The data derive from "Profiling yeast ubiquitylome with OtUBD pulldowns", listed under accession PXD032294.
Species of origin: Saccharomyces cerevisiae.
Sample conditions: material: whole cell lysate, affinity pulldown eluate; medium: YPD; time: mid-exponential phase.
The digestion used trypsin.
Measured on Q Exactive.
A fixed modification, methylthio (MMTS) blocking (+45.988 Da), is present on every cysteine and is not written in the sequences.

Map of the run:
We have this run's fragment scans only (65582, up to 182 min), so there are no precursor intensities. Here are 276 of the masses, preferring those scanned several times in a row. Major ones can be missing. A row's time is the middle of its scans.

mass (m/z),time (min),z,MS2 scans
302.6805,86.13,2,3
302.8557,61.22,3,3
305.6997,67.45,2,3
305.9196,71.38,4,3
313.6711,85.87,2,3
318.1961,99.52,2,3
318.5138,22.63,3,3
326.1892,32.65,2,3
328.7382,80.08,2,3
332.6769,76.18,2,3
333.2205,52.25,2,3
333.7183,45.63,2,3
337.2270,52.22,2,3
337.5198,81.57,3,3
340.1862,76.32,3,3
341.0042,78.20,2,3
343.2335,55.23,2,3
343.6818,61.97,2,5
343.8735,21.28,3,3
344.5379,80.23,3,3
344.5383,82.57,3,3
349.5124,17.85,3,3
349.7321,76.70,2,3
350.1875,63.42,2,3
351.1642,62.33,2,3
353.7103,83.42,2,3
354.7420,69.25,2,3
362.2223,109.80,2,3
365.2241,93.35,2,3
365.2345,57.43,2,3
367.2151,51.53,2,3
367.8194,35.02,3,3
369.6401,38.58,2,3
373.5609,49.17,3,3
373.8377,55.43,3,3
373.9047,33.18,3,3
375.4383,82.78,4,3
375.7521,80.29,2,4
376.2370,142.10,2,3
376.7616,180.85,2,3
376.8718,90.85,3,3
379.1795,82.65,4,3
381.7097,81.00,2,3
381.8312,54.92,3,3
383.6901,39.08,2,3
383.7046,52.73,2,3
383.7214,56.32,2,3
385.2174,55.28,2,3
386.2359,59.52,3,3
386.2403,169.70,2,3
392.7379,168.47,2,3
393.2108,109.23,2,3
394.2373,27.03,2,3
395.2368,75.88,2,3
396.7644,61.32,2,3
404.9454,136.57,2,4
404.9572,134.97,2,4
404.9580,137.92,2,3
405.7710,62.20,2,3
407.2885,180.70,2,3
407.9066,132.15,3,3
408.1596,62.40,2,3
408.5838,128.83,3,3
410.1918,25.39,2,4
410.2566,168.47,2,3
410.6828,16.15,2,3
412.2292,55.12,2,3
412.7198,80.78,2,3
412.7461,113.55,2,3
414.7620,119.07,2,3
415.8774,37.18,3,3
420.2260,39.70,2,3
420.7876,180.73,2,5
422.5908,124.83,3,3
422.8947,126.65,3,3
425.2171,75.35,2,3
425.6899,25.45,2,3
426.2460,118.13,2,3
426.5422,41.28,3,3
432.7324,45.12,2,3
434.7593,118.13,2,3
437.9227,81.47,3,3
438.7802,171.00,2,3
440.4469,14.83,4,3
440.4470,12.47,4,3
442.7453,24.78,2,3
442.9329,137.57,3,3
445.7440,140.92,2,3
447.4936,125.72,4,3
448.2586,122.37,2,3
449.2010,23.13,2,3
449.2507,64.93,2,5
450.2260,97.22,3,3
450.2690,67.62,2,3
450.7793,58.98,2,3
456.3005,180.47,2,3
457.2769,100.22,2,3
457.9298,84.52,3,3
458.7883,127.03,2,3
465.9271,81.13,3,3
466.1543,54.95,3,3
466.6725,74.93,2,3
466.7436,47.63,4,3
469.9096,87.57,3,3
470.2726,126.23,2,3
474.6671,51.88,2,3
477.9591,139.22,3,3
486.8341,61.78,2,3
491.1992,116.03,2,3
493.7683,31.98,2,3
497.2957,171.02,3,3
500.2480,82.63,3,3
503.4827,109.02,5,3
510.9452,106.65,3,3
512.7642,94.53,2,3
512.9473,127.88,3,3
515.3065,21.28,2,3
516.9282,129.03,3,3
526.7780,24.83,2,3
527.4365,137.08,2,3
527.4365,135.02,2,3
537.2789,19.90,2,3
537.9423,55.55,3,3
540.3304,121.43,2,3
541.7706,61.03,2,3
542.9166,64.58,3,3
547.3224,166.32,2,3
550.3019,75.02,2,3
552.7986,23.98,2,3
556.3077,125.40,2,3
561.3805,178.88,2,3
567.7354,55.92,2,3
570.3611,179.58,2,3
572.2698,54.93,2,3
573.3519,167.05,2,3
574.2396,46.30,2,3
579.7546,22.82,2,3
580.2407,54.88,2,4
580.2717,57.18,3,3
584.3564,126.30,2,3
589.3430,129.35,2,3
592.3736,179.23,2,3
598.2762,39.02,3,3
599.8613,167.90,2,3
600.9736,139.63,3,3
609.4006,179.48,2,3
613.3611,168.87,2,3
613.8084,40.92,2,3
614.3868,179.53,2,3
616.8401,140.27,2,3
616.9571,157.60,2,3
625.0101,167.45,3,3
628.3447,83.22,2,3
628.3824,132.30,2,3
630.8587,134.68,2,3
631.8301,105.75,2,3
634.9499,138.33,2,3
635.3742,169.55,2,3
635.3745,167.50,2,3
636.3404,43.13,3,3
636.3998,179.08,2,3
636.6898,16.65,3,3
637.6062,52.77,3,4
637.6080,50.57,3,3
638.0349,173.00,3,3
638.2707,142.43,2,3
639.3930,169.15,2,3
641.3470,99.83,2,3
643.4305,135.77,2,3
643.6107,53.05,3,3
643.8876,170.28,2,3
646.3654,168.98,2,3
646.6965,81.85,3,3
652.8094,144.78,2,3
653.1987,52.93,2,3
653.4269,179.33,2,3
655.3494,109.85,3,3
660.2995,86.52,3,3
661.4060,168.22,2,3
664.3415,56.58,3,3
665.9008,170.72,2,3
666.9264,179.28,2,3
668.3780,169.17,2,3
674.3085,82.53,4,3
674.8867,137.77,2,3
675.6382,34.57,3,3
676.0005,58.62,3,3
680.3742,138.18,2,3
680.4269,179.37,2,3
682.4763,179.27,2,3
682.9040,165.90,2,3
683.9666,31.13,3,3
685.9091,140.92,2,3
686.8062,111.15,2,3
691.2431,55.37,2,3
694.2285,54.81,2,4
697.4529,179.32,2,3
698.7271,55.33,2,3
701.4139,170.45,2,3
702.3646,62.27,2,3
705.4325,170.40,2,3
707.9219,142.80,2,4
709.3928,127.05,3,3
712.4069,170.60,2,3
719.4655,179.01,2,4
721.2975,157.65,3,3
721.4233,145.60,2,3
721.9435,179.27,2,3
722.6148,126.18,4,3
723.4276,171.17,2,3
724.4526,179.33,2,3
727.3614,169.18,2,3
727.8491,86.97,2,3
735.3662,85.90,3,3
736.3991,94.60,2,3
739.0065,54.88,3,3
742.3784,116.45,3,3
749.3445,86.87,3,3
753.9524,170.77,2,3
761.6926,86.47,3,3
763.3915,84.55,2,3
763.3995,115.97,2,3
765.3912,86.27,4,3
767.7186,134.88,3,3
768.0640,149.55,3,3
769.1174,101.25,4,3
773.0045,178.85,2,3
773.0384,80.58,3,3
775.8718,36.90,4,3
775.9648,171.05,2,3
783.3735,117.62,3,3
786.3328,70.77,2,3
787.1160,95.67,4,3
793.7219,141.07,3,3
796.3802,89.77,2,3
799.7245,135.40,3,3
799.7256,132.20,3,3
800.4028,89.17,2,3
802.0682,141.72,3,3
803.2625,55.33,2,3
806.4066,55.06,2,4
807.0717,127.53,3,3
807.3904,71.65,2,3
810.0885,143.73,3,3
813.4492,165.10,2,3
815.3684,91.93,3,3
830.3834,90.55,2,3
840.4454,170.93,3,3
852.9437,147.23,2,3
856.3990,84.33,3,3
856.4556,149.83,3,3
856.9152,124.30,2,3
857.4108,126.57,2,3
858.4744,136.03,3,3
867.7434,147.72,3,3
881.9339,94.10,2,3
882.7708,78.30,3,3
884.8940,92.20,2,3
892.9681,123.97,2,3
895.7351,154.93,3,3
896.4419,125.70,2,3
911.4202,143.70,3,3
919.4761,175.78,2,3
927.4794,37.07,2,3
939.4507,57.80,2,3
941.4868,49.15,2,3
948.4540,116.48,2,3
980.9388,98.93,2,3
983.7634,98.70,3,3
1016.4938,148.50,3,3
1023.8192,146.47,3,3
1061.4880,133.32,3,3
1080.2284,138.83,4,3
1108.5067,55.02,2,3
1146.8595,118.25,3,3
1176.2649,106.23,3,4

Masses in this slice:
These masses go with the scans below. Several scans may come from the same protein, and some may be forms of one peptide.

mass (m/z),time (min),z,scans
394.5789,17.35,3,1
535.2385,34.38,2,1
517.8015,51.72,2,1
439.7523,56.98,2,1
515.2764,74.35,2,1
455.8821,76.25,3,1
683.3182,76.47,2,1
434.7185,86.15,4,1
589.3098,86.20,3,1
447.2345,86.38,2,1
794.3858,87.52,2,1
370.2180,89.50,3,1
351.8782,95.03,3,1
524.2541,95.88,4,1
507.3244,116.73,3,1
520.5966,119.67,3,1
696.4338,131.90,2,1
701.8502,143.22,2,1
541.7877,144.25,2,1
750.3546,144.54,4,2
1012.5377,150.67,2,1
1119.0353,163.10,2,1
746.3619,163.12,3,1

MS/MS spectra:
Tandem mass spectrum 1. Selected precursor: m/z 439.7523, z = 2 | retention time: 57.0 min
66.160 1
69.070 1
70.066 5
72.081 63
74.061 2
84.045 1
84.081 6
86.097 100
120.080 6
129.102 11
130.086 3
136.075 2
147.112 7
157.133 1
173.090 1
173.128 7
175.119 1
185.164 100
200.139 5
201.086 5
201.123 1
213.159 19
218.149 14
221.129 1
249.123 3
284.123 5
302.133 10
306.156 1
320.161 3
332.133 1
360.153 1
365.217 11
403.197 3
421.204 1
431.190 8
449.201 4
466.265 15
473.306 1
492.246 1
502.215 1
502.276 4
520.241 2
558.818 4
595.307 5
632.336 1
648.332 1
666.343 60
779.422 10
Proposed sequence: VIAETFAK
Assignment confidence: 99%
Alternatives: none close
From: Oxalate--CoA ligase (PCS60, P38137)
Fragment annotation:
  72.081 imm(V)
  74.061 imm(T)
  84.045 imm(E-H2O)
  84.081 imm(K-NH3)
  86.097 imm(L/I)
  120.080 imm(F)
  129.102 y1-H2O
  130.086 y1-NH3
  147.112 y1
  173.090 internal AE-CO
  185.164 a2
  200.139 y2-H2O
  201.086 internal AE
  201.123 y2-NH3
  213.159 b2
  218.149 y2
  221.129 internal TF-CO
  249.123 internal TF
  284.123 internal AET-H2O
  302.133 internal AET
  320.161 internal TFA
  365.217 y3
  449.201 internal AETF
  466.265 y4
  595.307 y5
  648.332 y6-H2O
  666.343 y6
  779.422 y7

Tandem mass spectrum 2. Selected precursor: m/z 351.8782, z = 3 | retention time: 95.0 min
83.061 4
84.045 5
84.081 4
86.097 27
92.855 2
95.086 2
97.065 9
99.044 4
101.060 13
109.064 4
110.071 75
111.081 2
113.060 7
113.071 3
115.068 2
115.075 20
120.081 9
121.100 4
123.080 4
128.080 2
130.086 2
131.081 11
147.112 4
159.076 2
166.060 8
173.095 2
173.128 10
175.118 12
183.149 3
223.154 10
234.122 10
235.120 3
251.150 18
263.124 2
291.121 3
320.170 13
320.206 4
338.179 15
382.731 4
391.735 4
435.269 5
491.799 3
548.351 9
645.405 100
Proposed sequence: ASLHPLLFR
Assignment confidence: 99%
Alternatives: none close
From: ATP-dependent helicase FUN30 (FUN30, P31380)
Fragment annotation:
  86.097 imm(L/I)
  110.071 imm(H)
  120.081 imm(F)
  131.081 a2
  159.076 b2
  175.118 y1
  223.154 internal LH-CO
  235.120 internal HP
  251.150 internal LH
  320.170 internal SLH-H2O
  338.179 internal SLH
  391.735 y6^2+
  435.269 y3
  548.351 y4
  645.405 y5

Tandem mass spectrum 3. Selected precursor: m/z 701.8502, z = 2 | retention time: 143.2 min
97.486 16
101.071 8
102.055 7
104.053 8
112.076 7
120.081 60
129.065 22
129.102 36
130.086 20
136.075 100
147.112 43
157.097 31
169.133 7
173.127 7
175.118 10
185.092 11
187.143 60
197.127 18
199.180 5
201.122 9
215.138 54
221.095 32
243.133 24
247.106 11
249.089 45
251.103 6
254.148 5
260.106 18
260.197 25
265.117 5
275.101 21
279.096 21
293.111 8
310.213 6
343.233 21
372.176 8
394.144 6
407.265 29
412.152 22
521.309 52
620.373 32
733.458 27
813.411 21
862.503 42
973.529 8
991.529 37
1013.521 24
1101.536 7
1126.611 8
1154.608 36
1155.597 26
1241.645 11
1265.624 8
Proposed sequence: M[+15.9949]TYEELVNFLK
Assignment confidence: 99%
Alternatives: none close
From: Oxalate--CoA ligase (PCS60, P38137)
Fragment annotation:
  102.055 imm(E)
  104.053 imm(M)
  120.081 imm(F)
  129.102 y1-H2O
  130.086 y1-NH3
  136.075 imm(Y)
  147.112 y1
  185.092 b2-CH4SO
  215.138 internal EL-CO
  221.095 a2
  243.133 internal EL
  247.106 internal TY-H2O
  249.089 b2
  260.197 y2
  265.117 internal TY
  275.101 internal YE-H2O
  293.111 internal YE
  372.176 internal EEL
  394.144 b3-H2O
  407.265 y3
  412.152 b3
  521.309 y4
  620.373 y5
  733.458 y6
  862.503 y7
  973.529 y8-H2O
  991.529 y8
  1154.608 y9

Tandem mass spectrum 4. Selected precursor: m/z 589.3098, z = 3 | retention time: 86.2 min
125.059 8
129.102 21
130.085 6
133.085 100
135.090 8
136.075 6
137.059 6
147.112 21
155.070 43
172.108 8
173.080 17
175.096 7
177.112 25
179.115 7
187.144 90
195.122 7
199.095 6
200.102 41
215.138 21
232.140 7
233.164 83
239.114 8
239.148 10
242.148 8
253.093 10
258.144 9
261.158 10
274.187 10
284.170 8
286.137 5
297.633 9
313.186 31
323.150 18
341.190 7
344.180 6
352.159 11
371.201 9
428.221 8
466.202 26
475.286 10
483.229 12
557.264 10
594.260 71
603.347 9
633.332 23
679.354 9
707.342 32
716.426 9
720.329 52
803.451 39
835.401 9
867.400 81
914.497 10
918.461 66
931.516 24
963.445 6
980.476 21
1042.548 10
Proposed sequence: HDVNQIQQSLQSIQK
Assignment confidence: 99%
Alternatives: none close
From: Importin beta-like protein KAP122 (KAP122, P32767)
Fragment annotation:
  129.102 y1-H2O
  130.085 y1-NH3
  147.112 y1
  253.093 b2
  258.144 y2-NH3
  297.633 b5^2+
  352.159 b3
  466.202 b4
  475.286 y4
  594.260 b5
  603.347 y5
  707.342 b6
  716.426 y6
  803.451 y7
  835.401 b7
  914.497 y8-NH3
  931.516 y8
  1042.548 y9-NH3

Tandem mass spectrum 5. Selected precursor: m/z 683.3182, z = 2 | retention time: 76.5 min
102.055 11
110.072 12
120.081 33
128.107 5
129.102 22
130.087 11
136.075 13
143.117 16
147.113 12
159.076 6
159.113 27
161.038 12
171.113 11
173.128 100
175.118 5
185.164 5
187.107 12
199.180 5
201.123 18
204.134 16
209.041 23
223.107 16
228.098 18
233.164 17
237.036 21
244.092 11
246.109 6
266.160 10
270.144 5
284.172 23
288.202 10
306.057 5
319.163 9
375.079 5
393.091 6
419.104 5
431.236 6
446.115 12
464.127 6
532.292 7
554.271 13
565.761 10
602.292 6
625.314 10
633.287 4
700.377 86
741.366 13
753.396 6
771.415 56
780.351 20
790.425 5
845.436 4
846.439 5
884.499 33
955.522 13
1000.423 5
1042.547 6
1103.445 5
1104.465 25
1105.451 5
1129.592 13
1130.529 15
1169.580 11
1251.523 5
Proposed sequence: SCSSALAPATFHK
Assignment confidence: 99%
Alternatives: none close
From: Oxalate--CoA ligase (PCS60, P38137)
Fragment annotation:
  110.072 imm(H)
  120.081 imm(F)
  129.102 y1-H2O
  130.087 y1-NH3
  147.113 y1
  209.041 a2
  228.098 internal SSA-H2O
  237.036 b2
  246.109 internal SSA
  266.160 y2-H2O
  270.144 internal PAT
  284.172 y2
  306.057 b3-H2O
  393.091 b4-H2O
  431.236 y3
  464.127 b5-H2O
  532.292 y4
  554.271 internal PATFH
  700.377 y6
  753.396 y7-H2O
  771.415 y7
  884.499 y8
  1129.592 y11

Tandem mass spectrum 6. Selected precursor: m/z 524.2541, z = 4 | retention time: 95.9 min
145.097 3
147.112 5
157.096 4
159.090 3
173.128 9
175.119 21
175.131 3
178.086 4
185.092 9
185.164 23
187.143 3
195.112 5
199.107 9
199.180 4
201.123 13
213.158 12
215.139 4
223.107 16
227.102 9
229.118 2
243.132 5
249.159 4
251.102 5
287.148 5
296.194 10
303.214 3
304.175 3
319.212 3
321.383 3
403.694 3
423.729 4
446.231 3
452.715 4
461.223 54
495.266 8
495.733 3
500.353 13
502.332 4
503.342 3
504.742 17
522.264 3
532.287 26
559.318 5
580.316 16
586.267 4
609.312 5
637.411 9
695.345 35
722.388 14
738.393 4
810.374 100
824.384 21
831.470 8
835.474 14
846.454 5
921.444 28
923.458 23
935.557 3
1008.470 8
Proposed sequence: FRVEYDIYSPEDNYKR
Assignment confidence: 99%
Alternatives: none close
From: Oxalate--CoA ligase (PCS60, P38137)
Fragment annotation:
  157.096 internal SP-CO
  175.119 y1
  185.092 internal SP
  199.107 internal PE-CO
  201.123 internal VE-CO
  223.107 internal YS-CO
  227.102 internal PE
  229.118 internal VE
  251.102 internal YS
  287.148 b2-NH3
  303.214 y2
  304.175 b2
  403.694 y6-H2O^2+
  452.715 y7-NH3^2+
  461.223 y7^2+
  495.733 y8-H2O^2+
  504.742 y8^2+
  532.287 b4
  580.316 y4
  586.267 y9^2+
  695.345 b5
  810.374 b6
  824.384 y6
  921.444 y7
  923.458 b7
  1008.470 y8

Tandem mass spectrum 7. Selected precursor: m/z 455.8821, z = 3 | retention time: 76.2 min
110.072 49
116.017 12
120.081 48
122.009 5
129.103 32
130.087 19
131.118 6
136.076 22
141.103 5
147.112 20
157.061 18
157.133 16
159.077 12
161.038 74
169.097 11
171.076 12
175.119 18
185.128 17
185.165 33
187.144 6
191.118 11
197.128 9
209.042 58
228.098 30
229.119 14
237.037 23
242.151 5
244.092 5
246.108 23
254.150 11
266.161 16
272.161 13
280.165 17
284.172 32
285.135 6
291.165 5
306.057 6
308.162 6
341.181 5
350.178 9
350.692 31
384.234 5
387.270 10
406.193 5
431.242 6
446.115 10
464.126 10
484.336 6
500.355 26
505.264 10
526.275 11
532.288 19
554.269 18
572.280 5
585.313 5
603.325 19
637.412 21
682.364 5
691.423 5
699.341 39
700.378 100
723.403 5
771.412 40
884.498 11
Same neutral mass as scan 5, at another charge and at about the same time. Shared peaks include that scan's b2, y1, y2, y3, y4, y6, y7 and y8.
Proposed sequence: SCSSALAPATFHK
Assignment confidence: 99%
Alternatives: none close
From: Oxalate--CoA ligase (PCS60, P38137)
Fragment annotation:
  110.072 imm(H)
  120.081 imm(F)
  129.103 y1-H2O
  130.087 y1-NH3
  141.103 internal AP-CO
  147.112 y1
  157.133 internal AL-CO
  159.077 internal SA
  169.097 internal AP
  185.128 internal AL
  209.042 a2
  228.098 internal SSA-H2O
  237.037 b2
  246.108 internal SSA
  254.150 internal SAL-H2O
  266.161 y2-H2O
  272.161 internal SAL
  284.172 y2
  285.135 internal FH
  306.057 b3-H2O
  341.181 internal APAT
  350.692 y6^2+
  431.242 y3
  464.126 b5-H2O
  532.288 y4
  554.269 internal PATFH
  585.313 y5-H2O
  603.325 y5
  682.364 y6-H2O
  700.378 y6
  771.412 y7
  884.498 y8

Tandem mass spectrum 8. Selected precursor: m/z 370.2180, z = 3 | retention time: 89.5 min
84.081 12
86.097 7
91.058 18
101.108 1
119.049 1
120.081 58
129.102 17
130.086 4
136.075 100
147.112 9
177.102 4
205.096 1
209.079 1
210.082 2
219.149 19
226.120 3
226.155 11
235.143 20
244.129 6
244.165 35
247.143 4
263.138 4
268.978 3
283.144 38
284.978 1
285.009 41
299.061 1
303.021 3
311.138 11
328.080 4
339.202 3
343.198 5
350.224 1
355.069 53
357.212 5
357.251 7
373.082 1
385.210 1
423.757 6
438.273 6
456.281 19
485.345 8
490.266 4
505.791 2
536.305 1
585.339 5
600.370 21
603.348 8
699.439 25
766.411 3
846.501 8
Proposed sequence: VYFVDKLPK
Assignment confidence: 99%
Alternatives: none close
From: Oxalate--CoA ligase (PCS60, P38137)
Fragment annotation:
  84.081 imm(K-NH3)
  86.097 imm(L/I)
  101.108 imm(K)
  120.081 imm(F)
  129.102 y1-H2O
  130.086 y1-NH3
  136.075 imm(Y)
  147.112 y1
  219.149 internal FV-CO
  226.155 y2-H2O
  235.143 a2
  244.129 internal DK
  244.165 y2
  247.143 internal FV
  263.138 b2
  283.144 internal YF-CO
  311.138 internal YF
  343.198 internal VDK
  350.224 y6^2+
  357.212 internal DKL
  357.251 y3
  423.757 y7^2+
  456.281 internal VDKL
  485.345 y4
  490.266 internal FVDK
  600.370 y5
  699.439 y6
  846.501 y7

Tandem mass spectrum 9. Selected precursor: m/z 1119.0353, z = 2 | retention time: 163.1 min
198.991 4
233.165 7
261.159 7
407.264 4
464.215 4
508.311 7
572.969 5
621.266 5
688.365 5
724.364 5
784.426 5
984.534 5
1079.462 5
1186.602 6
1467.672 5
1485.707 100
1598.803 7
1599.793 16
Proposed sequence: FLGSSM[+15.9949]LPSDSDSLFETLFK
Assignment confidence: 90%
Alternatives: none close
From: DNA repair and recombination protein RDH54 (RDH54, P38086)
Fragment annotation:
  233.165 a2
  261.159 b2
  407.264 y3
  508.311 y4
  621.266 b6-H2O
  688.365 b7-CH4SO
  784.426 y6
  984.534 y8
  1186.602 y10
  1467.672 y13-H2O
  1485.707 y13
  1598.803 y14

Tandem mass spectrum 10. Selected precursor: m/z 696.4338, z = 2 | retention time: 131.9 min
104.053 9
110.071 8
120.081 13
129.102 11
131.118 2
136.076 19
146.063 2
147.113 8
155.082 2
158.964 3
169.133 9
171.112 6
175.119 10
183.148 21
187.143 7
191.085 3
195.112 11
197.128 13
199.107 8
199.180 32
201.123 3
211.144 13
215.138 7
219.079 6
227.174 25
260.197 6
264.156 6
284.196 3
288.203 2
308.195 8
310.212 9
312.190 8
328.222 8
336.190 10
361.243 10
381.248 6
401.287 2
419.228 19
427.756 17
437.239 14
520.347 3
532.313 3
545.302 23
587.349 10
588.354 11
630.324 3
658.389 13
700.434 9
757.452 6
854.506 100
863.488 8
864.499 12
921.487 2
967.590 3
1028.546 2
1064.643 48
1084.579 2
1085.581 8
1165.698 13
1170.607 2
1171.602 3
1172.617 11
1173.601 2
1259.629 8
Proposed sequence: IITPIPVLPSSVR
Assignment confidence: 99%
Alternatives: none close
From: Uncharacterized protein YOL036W (YOL036W, Q08206)
Fragment annotation:
  169.133 internal PV-CO
  171.112 internal TP-CO
  175.119 y1
  183.148 internal PI-CO
  187.143 internal IT-CO
  197.128 internal PV
  199.107 internal TP
  199.180 a2
  211.144 internal PI
  215.138 internal IT
  227.174 b2
  308.195 internal PIP
  310.212 b3-H2O
  312.190 internal ITP
  328.222 b3
  427.756 y8^2+
  520.347 b5-H2O
  545.302 y5
  658.389 y6
  757.452 y7
  854.506 y8
  967.590 y9
  1064.643 y10
  1165.698 y11

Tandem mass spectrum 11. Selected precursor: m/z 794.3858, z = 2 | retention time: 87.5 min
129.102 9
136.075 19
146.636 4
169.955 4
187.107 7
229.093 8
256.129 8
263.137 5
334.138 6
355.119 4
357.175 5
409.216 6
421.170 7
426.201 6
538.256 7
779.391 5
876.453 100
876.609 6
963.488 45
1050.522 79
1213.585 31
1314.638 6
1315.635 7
Proposed sequence: VSSTYSSPGALEFSR
Assignment confidence: 99%
Alternatives: none close
From: Uncharacterized transporter YLR152C (YLR152C, P54072)
Fragment annotation:
  136.075 imm(Y)
  187.107 b2
  256.129 b3-H2O
  357.175 b4-H2O
  409.216 y3
  538.256 b5
  779.391 y7
  876.453 y8
  963.488 y9
  1050.522 b11
  1213.585 y11
  1314.638 y12
  1315.635 y12 13C

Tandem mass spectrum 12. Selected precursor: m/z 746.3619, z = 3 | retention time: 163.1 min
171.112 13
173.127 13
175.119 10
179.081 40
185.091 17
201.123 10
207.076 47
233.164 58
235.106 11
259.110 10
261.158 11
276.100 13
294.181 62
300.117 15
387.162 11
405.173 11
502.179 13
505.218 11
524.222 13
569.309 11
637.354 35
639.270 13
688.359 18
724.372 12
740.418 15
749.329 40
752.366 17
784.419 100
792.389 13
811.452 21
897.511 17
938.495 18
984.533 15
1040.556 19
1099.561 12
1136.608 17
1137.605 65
Same neutral mass as scan 9, in a different charge state and at about the same time. Recurring here: scan 9's b2, y6 and y8.
Proposed sequence: FLGSSM[+15.9949]LPSDSDSLFETLFK
Assignment confidence: 90%
Alternatives: none close
From: DNA repair and recombination protein RDH54 (RDH54, P38086)
Fragment annotation:
  171.112 internal LG
  173.127 internal SL-CO
  185.091 internal PS
  201.123 internal SL
  233.164 a2
  261.158 b2
  294.181 y2
  300.117 internal PSD
  502.179 internal PSDSD
  637.354 y5
  639.270 b6
  688.359 b7-CH4SO
  752.366 b7
  784.419 y6
  897.511 y7
  984.533 y8
  1099.561 y9

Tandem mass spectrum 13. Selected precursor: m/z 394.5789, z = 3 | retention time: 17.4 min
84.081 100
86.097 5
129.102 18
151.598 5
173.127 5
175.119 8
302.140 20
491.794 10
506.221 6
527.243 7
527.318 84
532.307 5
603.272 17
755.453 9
Proposed sequence: KASLHPLLFR
Assignment confidence: 90%
Alternatives: none close
From: ATP-dependent helicase FUN30 (FUN30, P31380)
Fragment annotation:
  84.081 imm(K-NH3)
  86.097 imm(L/I)
  175.119 y1
  491.794 y8^2+
  527.318 y9^2+

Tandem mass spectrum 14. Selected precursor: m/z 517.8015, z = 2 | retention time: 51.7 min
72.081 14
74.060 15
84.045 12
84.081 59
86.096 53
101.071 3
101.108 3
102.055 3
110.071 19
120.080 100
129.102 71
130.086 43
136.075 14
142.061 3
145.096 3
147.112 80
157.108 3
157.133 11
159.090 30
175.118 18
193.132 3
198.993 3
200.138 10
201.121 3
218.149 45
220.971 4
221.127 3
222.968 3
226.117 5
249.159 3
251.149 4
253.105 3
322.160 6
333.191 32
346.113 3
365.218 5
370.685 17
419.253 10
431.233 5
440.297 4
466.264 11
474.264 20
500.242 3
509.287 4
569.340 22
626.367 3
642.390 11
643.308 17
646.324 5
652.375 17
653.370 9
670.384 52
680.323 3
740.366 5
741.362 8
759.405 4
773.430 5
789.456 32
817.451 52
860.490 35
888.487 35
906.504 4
Relative to scan 1, the neutral mass is about 156.10 Da heavier. The peaks in common include that scan's y1, y2, y3 and y4.
Proposed sequence: RVIAETFAK
Assignment confidence: 99%
Alternatives: none close
From: Oxalate--CoA ligase (PCS60, P38137)
Fragment annotation:
  72.081 imm(V)
  74.060 imm(T)
  84.045 imm(E-H2O)
  84.081 imm(K-NH3)
  86.096 imm(L/I)
  101.108 imm(K)
  102.055 imm(E)
  120.080 imm(F)
  129.102 y1-H2O
  130.086 y1-NH3
  147.112 y1
  200.138 y2-H2O
  201.121 y2-NH3
  218.149 y2
  365.218 y3
  431.233 y8-NH3^2+
  440.297 b4
  466.264 y4
  509.287 p-NH3^2+
  569.340 b5
  642.390 a6
  652.375 b6-H2O
  670.384 b6
  789.456 a7
  817.451 b7
  860.490 y8-H2O
  888.487 b8

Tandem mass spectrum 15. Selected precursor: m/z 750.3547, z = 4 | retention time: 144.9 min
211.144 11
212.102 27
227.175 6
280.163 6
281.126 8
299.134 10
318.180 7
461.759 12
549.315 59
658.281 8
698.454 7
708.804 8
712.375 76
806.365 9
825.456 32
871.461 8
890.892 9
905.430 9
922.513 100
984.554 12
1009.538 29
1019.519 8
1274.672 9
Proposed sequence: DLSHM[+15.9949]VGHFQTM[+15.9949]FTNPNSPLYGAVFR
Assignment confidence: 60%
Alternatives: none close
From: Oxalate--CoA ligase (PCS60, P38137), if the peptide is right
Fragment annotation:
  211.144 internal PL
  212.102 internal NP
  281.126 internal PNS-H2O
  299.134 internal PNS
  318.180 internal AVF
  461.759 y8^2+
  549.315 y5
  708.804 b12^2+
  712.375 y6
  825.456 y7
  922.513 y8
  1009.538 y9

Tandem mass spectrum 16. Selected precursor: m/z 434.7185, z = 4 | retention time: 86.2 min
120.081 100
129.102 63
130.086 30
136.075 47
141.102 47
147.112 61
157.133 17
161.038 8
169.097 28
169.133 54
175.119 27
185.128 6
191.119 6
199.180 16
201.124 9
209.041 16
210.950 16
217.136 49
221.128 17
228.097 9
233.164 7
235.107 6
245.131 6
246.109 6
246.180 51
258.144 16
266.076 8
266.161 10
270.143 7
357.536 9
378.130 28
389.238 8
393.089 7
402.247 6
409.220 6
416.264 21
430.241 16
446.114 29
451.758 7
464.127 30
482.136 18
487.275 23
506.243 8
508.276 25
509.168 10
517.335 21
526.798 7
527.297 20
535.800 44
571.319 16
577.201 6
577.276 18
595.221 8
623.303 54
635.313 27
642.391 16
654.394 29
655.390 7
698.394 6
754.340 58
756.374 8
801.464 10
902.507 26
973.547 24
Relative to scan 7, the neutral mass is about 370.22 Da heavier. The peaks in common include that scan's y1. Shifted by that mass, divided by the ion's charge: that scan's y2 to 654.394 (y5 here), y3 to 801.464 (y6 here), y4 to 902.507 (y7 here), y5 to 973.547 (y8 here), y6^2+ to 535.800 (y9^2+ here).
Proposed sequence: SCSSALAPATFHKLEK
Assignment confidence: 99%
Alternatives: none close
From: Oxalate--CoA ligase (PCS60, P38137)
Fragment annotation:
  120.081 imm(F)
  129.102 y1-H2O
  130.086 y1-NH3
  147.112 y1
  209.041 a2
  228.097 internal SSA-H2O
  246.109 internal SSA
  258.144 y2-H2O
  270.143 internal PAT
  357.536 y9^3+
  389.238 y3
  393.089 b4-H2O
  451.758 y7^2+
  464.127 b5-H2O
  482.136 b5
  487.275 y8^2+
  517.335 y4
  526.798 y9-H2O^2+
  535.800 y9^2+
  571.319 y10^2+
  595.221 b6
  654.394 y5
  801.464 y6
  902.507 y7
  973.547 y8

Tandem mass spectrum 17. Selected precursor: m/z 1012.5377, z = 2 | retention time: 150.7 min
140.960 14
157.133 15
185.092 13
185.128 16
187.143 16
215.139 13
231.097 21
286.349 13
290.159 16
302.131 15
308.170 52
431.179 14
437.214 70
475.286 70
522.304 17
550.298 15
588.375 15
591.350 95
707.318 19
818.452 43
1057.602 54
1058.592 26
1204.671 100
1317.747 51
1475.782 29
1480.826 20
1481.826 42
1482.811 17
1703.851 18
Proposed sequence: LAETEYLFNQNLLSLQK
Assignment confidence: 90%
Alternatives: none close
From: Exocyst complex component SEC3 (SEC3, P33332)
Fragment annotation:
  157.133 a2
  185.128 b2
  431.179 internal AETE
  475.286 y4
  588.375 y5
  707.318 b6
  1057.602 y9
  1204.671 y10
  1317.747 y11
  1480.826 y12

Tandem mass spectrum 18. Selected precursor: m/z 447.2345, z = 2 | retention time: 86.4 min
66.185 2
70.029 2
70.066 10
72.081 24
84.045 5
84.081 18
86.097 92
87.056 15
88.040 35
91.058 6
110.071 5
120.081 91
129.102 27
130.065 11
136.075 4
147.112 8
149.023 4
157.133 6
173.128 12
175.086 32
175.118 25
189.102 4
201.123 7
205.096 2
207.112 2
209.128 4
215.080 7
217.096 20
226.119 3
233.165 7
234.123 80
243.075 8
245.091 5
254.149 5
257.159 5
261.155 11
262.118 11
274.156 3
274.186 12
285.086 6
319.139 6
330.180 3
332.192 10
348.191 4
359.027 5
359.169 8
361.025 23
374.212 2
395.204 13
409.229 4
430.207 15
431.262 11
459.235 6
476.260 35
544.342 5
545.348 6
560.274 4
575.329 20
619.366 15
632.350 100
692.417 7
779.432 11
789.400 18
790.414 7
Proposed sequence: unassigned

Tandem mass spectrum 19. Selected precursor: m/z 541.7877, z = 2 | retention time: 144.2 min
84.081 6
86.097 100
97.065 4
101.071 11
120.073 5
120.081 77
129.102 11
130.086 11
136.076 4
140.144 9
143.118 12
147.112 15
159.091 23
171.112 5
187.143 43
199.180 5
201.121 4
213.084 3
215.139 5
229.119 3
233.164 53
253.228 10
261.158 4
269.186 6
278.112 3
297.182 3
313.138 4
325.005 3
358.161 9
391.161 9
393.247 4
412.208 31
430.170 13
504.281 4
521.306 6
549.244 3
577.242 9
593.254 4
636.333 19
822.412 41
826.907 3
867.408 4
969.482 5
Proposed sequence: LFWDQFVK
Assignment confidence: 99%
Alternatives: none close
From: Oxalate--CoA ligase (PCS60, P38137)
Fragment annotation:
  84.081 imm(K-NH3)
  86.097 imm(L/I)
  101.071 imm(Q)
  120.081 imm(F)
  129.102 y1-H2O
  130.086 y1-NH3
  147.112 y1
  159.091 imm(W)
  233.164 a2
  261.158 b2
  391.161 internal DQF
  393.247 y3
  430.170 internal WDQ
  504.281 y4-NH3
  521.306 y4
  577.242 internal FWDQ
  636.333 y5
  822.412 y6
  969.482 y7

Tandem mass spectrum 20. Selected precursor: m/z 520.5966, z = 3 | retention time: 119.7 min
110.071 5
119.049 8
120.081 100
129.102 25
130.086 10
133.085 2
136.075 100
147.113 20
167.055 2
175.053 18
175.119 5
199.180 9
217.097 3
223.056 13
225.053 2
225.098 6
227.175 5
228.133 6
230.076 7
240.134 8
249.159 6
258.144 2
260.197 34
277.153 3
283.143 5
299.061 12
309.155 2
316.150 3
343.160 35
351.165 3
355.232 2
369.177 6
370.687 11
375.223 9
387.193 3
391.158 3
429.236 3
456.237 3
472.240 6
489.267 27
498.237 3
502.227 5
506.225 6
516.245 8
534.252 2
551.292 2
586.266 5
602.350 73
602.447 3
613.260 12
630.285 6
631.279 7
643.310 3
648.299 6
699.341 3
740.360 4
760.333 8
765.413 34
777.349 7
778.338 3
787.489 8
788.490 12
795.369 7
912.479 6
Proposed sequence: EKEFNFYLNDLK
Assignment confidence: 99%
Alternatives: none close
From: Oxalate--CoA ligase (PCS60, P38137)
Fragment annotation:
  120.081 imm(F)
  129.102 y1-H2O
  130.086 y1-NH3
  136.075 imm(Y)
  147.113 y1
  228.133 internal LN
  230.076 internal ND
  240.134 b2-H2O
  249.159 internal YL-CO
  258.144 b2
  260.197 y2
  277.153 internal YL
  343.160 internal LND
  369.177 b3-H2O
  375.223 y3
  391.158 internal EFN
  472.240 y4-NH3
  489.267 y4
  506.225 internal YLND
  516.245 b4-H2O
  534.252 b4
  602.350 y5
  630.285 b5-H2O
  643.310 y10-NH3^2+
  648.299 b5
  765.413 y6
  777.349 b6-H2O
  778.338 b6-NH3
  795.369 b6
  912.479 y7

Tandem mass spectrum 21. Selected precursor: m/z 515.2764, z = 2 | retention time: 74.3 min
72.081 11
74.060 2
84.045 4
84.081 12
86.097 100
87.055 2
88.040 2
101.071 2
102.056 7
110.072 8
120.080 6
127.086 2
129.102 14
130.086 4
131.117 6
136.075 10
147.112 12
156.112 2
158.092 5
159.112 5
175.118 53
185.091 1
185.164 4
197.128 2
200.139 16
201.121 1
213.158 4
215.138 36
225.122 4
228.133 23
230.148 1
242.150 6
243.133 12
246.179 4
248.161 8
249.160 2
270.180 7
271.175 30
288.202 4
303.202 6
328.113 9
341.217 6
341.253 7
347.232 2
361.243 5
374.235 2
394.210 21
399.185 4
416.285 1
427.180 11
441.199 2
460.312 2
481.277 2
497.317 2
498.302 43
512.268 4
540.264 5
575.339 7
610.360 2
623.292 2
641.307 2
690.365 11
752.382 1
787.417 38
Proposed sequence: LEPDDVLTK
Assignment confidence: 99%
Alternatives: none close
From: Uncharacterized protein YOL036W (YOL036W, Q08206)
Fragment annotation:
  72.081 imm(V)
  74.060 imm(T)
  84.045 imm(E-H2O)
  84.081 imm(K-NH3)
  86.097 imm(L/I)
  88.040 imm(D)
  102.056 imm(E)
  129.102 y1-H2O
  130.086 y1-NH3
  147.112 y1
  185.164 internal VL-CO
  213.158 internal VL
  215.138 a2
  225.122 b2-H2O
  230.148 y2-H2O
  243.133 b2
  248.161 y2
  328.113 internal PDD
  361.243 y3
  394.210 y7^2+
  427.180 internal PDDV
  460.312 y4
  540.264 internal PDDVL
  575.339 y5
  690.365 y6
  787.417 y7

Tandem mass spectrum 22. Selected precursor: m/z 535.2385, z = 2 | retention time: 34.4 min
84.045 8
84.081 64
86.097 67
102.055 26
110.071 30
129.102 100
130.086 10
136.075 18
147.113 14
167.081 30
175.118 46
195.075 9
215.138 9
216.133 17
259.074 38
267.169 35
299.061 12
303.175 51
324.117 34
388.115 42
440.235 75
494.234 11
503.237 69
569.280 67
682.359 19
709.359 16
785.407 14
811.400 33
Proposed sequence: [-17.0265]-QM[+15.9949]ELEHQR
Assignment confidence: 99%
Alternatives: none close
From: Exocyst complex component SEC3 (SEC3, P33332)
Fragment annotation:
  84.045 a1
  86.097 imm(L/I)
  102.055 imm(E)
  110.071 imm(H)
  175.118 y1
  195.075 b2-CH4SO
  259.074 b2
  303.175 y2
  324.117 b3-CH4SO
  388.115 b3
  440.235 y3
  503.237 p-CH4SO^2+
  569.280 y4
  682.359 y5
  811.400 y6

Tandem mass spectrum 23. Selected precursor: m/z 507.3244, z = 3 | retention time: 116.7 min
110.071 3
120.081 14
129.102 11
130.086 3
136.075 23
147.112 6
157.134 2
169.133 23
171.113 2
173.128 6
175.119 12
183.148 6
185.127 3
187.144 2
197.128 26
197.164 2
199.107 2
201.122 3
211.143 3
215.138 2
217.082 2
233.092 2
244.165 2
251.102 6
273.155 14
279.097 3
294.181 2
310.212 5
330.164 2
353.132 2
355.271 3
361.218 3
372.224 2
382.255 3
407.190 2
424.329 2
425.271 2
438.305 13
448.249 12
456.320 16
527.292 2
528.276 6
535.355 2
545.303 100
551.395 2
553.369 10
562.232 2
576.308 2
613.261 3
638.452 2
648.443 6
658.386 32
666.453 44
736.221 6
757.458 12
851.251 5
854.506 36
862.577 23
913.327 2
Against scan 10, this peptide measures about 128.10 Da heavier. Shared peaks include scan 10's y1, y5, y6, y7 and y8. Moved by the same mass: that scan's b2 to 355.271 (b3 here), b3 to 456.320 (b4 here).
Proposed sequence: KIITPIPVLPSSVR
Assignment confidence: 99%
Alternatives: none close
From: Uncharacterized protein YOL036W (YOL036W, Q08206)
Fragment annotation:
  169.133 b3-H2O^2+
  171.113 internal TP-CO
  175.119 y1
  183.148 internal PI-CO
  187.144 internal IT-CO
  197.128 internal PV
  199.107 internal TP
  211.143 internal PI
  215.138 internal IT
  273.155 y5^2+
  310.212 internal IPV
  355.271 b3
  361.218 y3
  382.255 b7^2+
  425.271 internal IITP
  438.305 b4-H2O
  448.249 y4
  456.320 b4
  527.292 y5-H2O
  528.276 y5-NH3
  535.355 b5-H2O
  545.303 y5
  553.369 b5
  648.443 b6-H2O
  658.386 y6
  666.453 b6
  757.458 y7
  854.506 y8
  862.577 b8

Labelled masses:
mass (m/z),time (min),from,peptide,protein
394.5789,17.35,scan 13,KASLHPLLFR,FUN30
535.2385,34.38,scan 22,[-17.0265]-QM[+15.9949]ELEHQR,SEC3
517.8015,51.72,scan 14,RVIAETFAK,PCS60
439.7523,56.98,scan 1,VIAETFAK,PCS60
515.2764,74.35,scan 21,LEPDDVLTK,YOL036W
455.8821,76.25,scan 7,SCSSALAPATFHK,PCS60
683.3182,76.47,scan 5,SCSSALAPATFHK,PCS60
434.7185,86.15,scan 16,SCSSALAPATFHKLEK,PCS60
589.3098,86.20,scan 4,HDVNQIQQSLQSIQK,KAP122
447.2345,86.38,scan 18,unassigned,-
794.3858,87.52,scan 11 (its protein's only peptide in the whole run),VSSTYSSPGALEFSR,YLR152C (rests on one peptide)
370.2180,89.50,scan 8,VYFVDKLPK,PCS60
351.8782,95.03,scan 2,ASLHPLLFR,FUN30
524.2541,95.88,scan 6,FRVEYDIYSPEDNYKR,PCS60
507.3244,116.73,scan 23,KIITPIPVLPSSVR,YOL036W
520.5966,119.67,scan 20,EKEFNFYLNDLK,PCS60
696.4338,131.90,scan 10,IITPIPVLPSSVR,YOL036W
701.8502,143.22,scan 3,M[+15.9949]TYEELVNFLK,PCS60
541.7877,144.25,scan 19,LFWDQFVK,PCS60
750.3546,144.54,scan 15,DLSHM[+15.9949]VGHFQTM[+15.9949]FTNPNSPLYGAVFR (uncertain),"PCS60, if the peptide is right"
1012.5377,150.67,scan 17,LAETEYLFNQNLLSLQK,SEC3
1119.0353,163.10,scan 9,FLGSSM[+15.9949]LPSDSDSLFETLFK,RDH54
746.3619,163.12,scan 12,FLGSSM[+15.9949]LPSDSDSLFETLFK,RDH54

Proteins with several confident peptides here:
- Scans 1, 3, 5, 6, 7, 8, 14, 16, 19 and 20: 9 peptides of Oxalate--CoA ligase (PCS60, P38137). These scans cover residues 98-109, 148-163, 269-276, 309-324, 488-498, 510-518 and 527-535 of its 543 residues. Scan 15 may belong here too.
- Scans 2 and 13: 2 peptides of ATP-dependent helicase FUN30 (FUN30, P31380). These scans cover residues 873-882 of its 1131 residues.
- Scans 10, 21 and 23: 3 peptides of Uncharacterized protein YOL036W (YOL036W, Q08206). These scans cover residues 163-171 and 286-299 of its 761 residues.
- Scans 17 and 22: 2 peptides of Exocyst complex component SEC3 (SEC3, P33332). These scans cover residues 376-383 and 653-669 of its 1336 residues.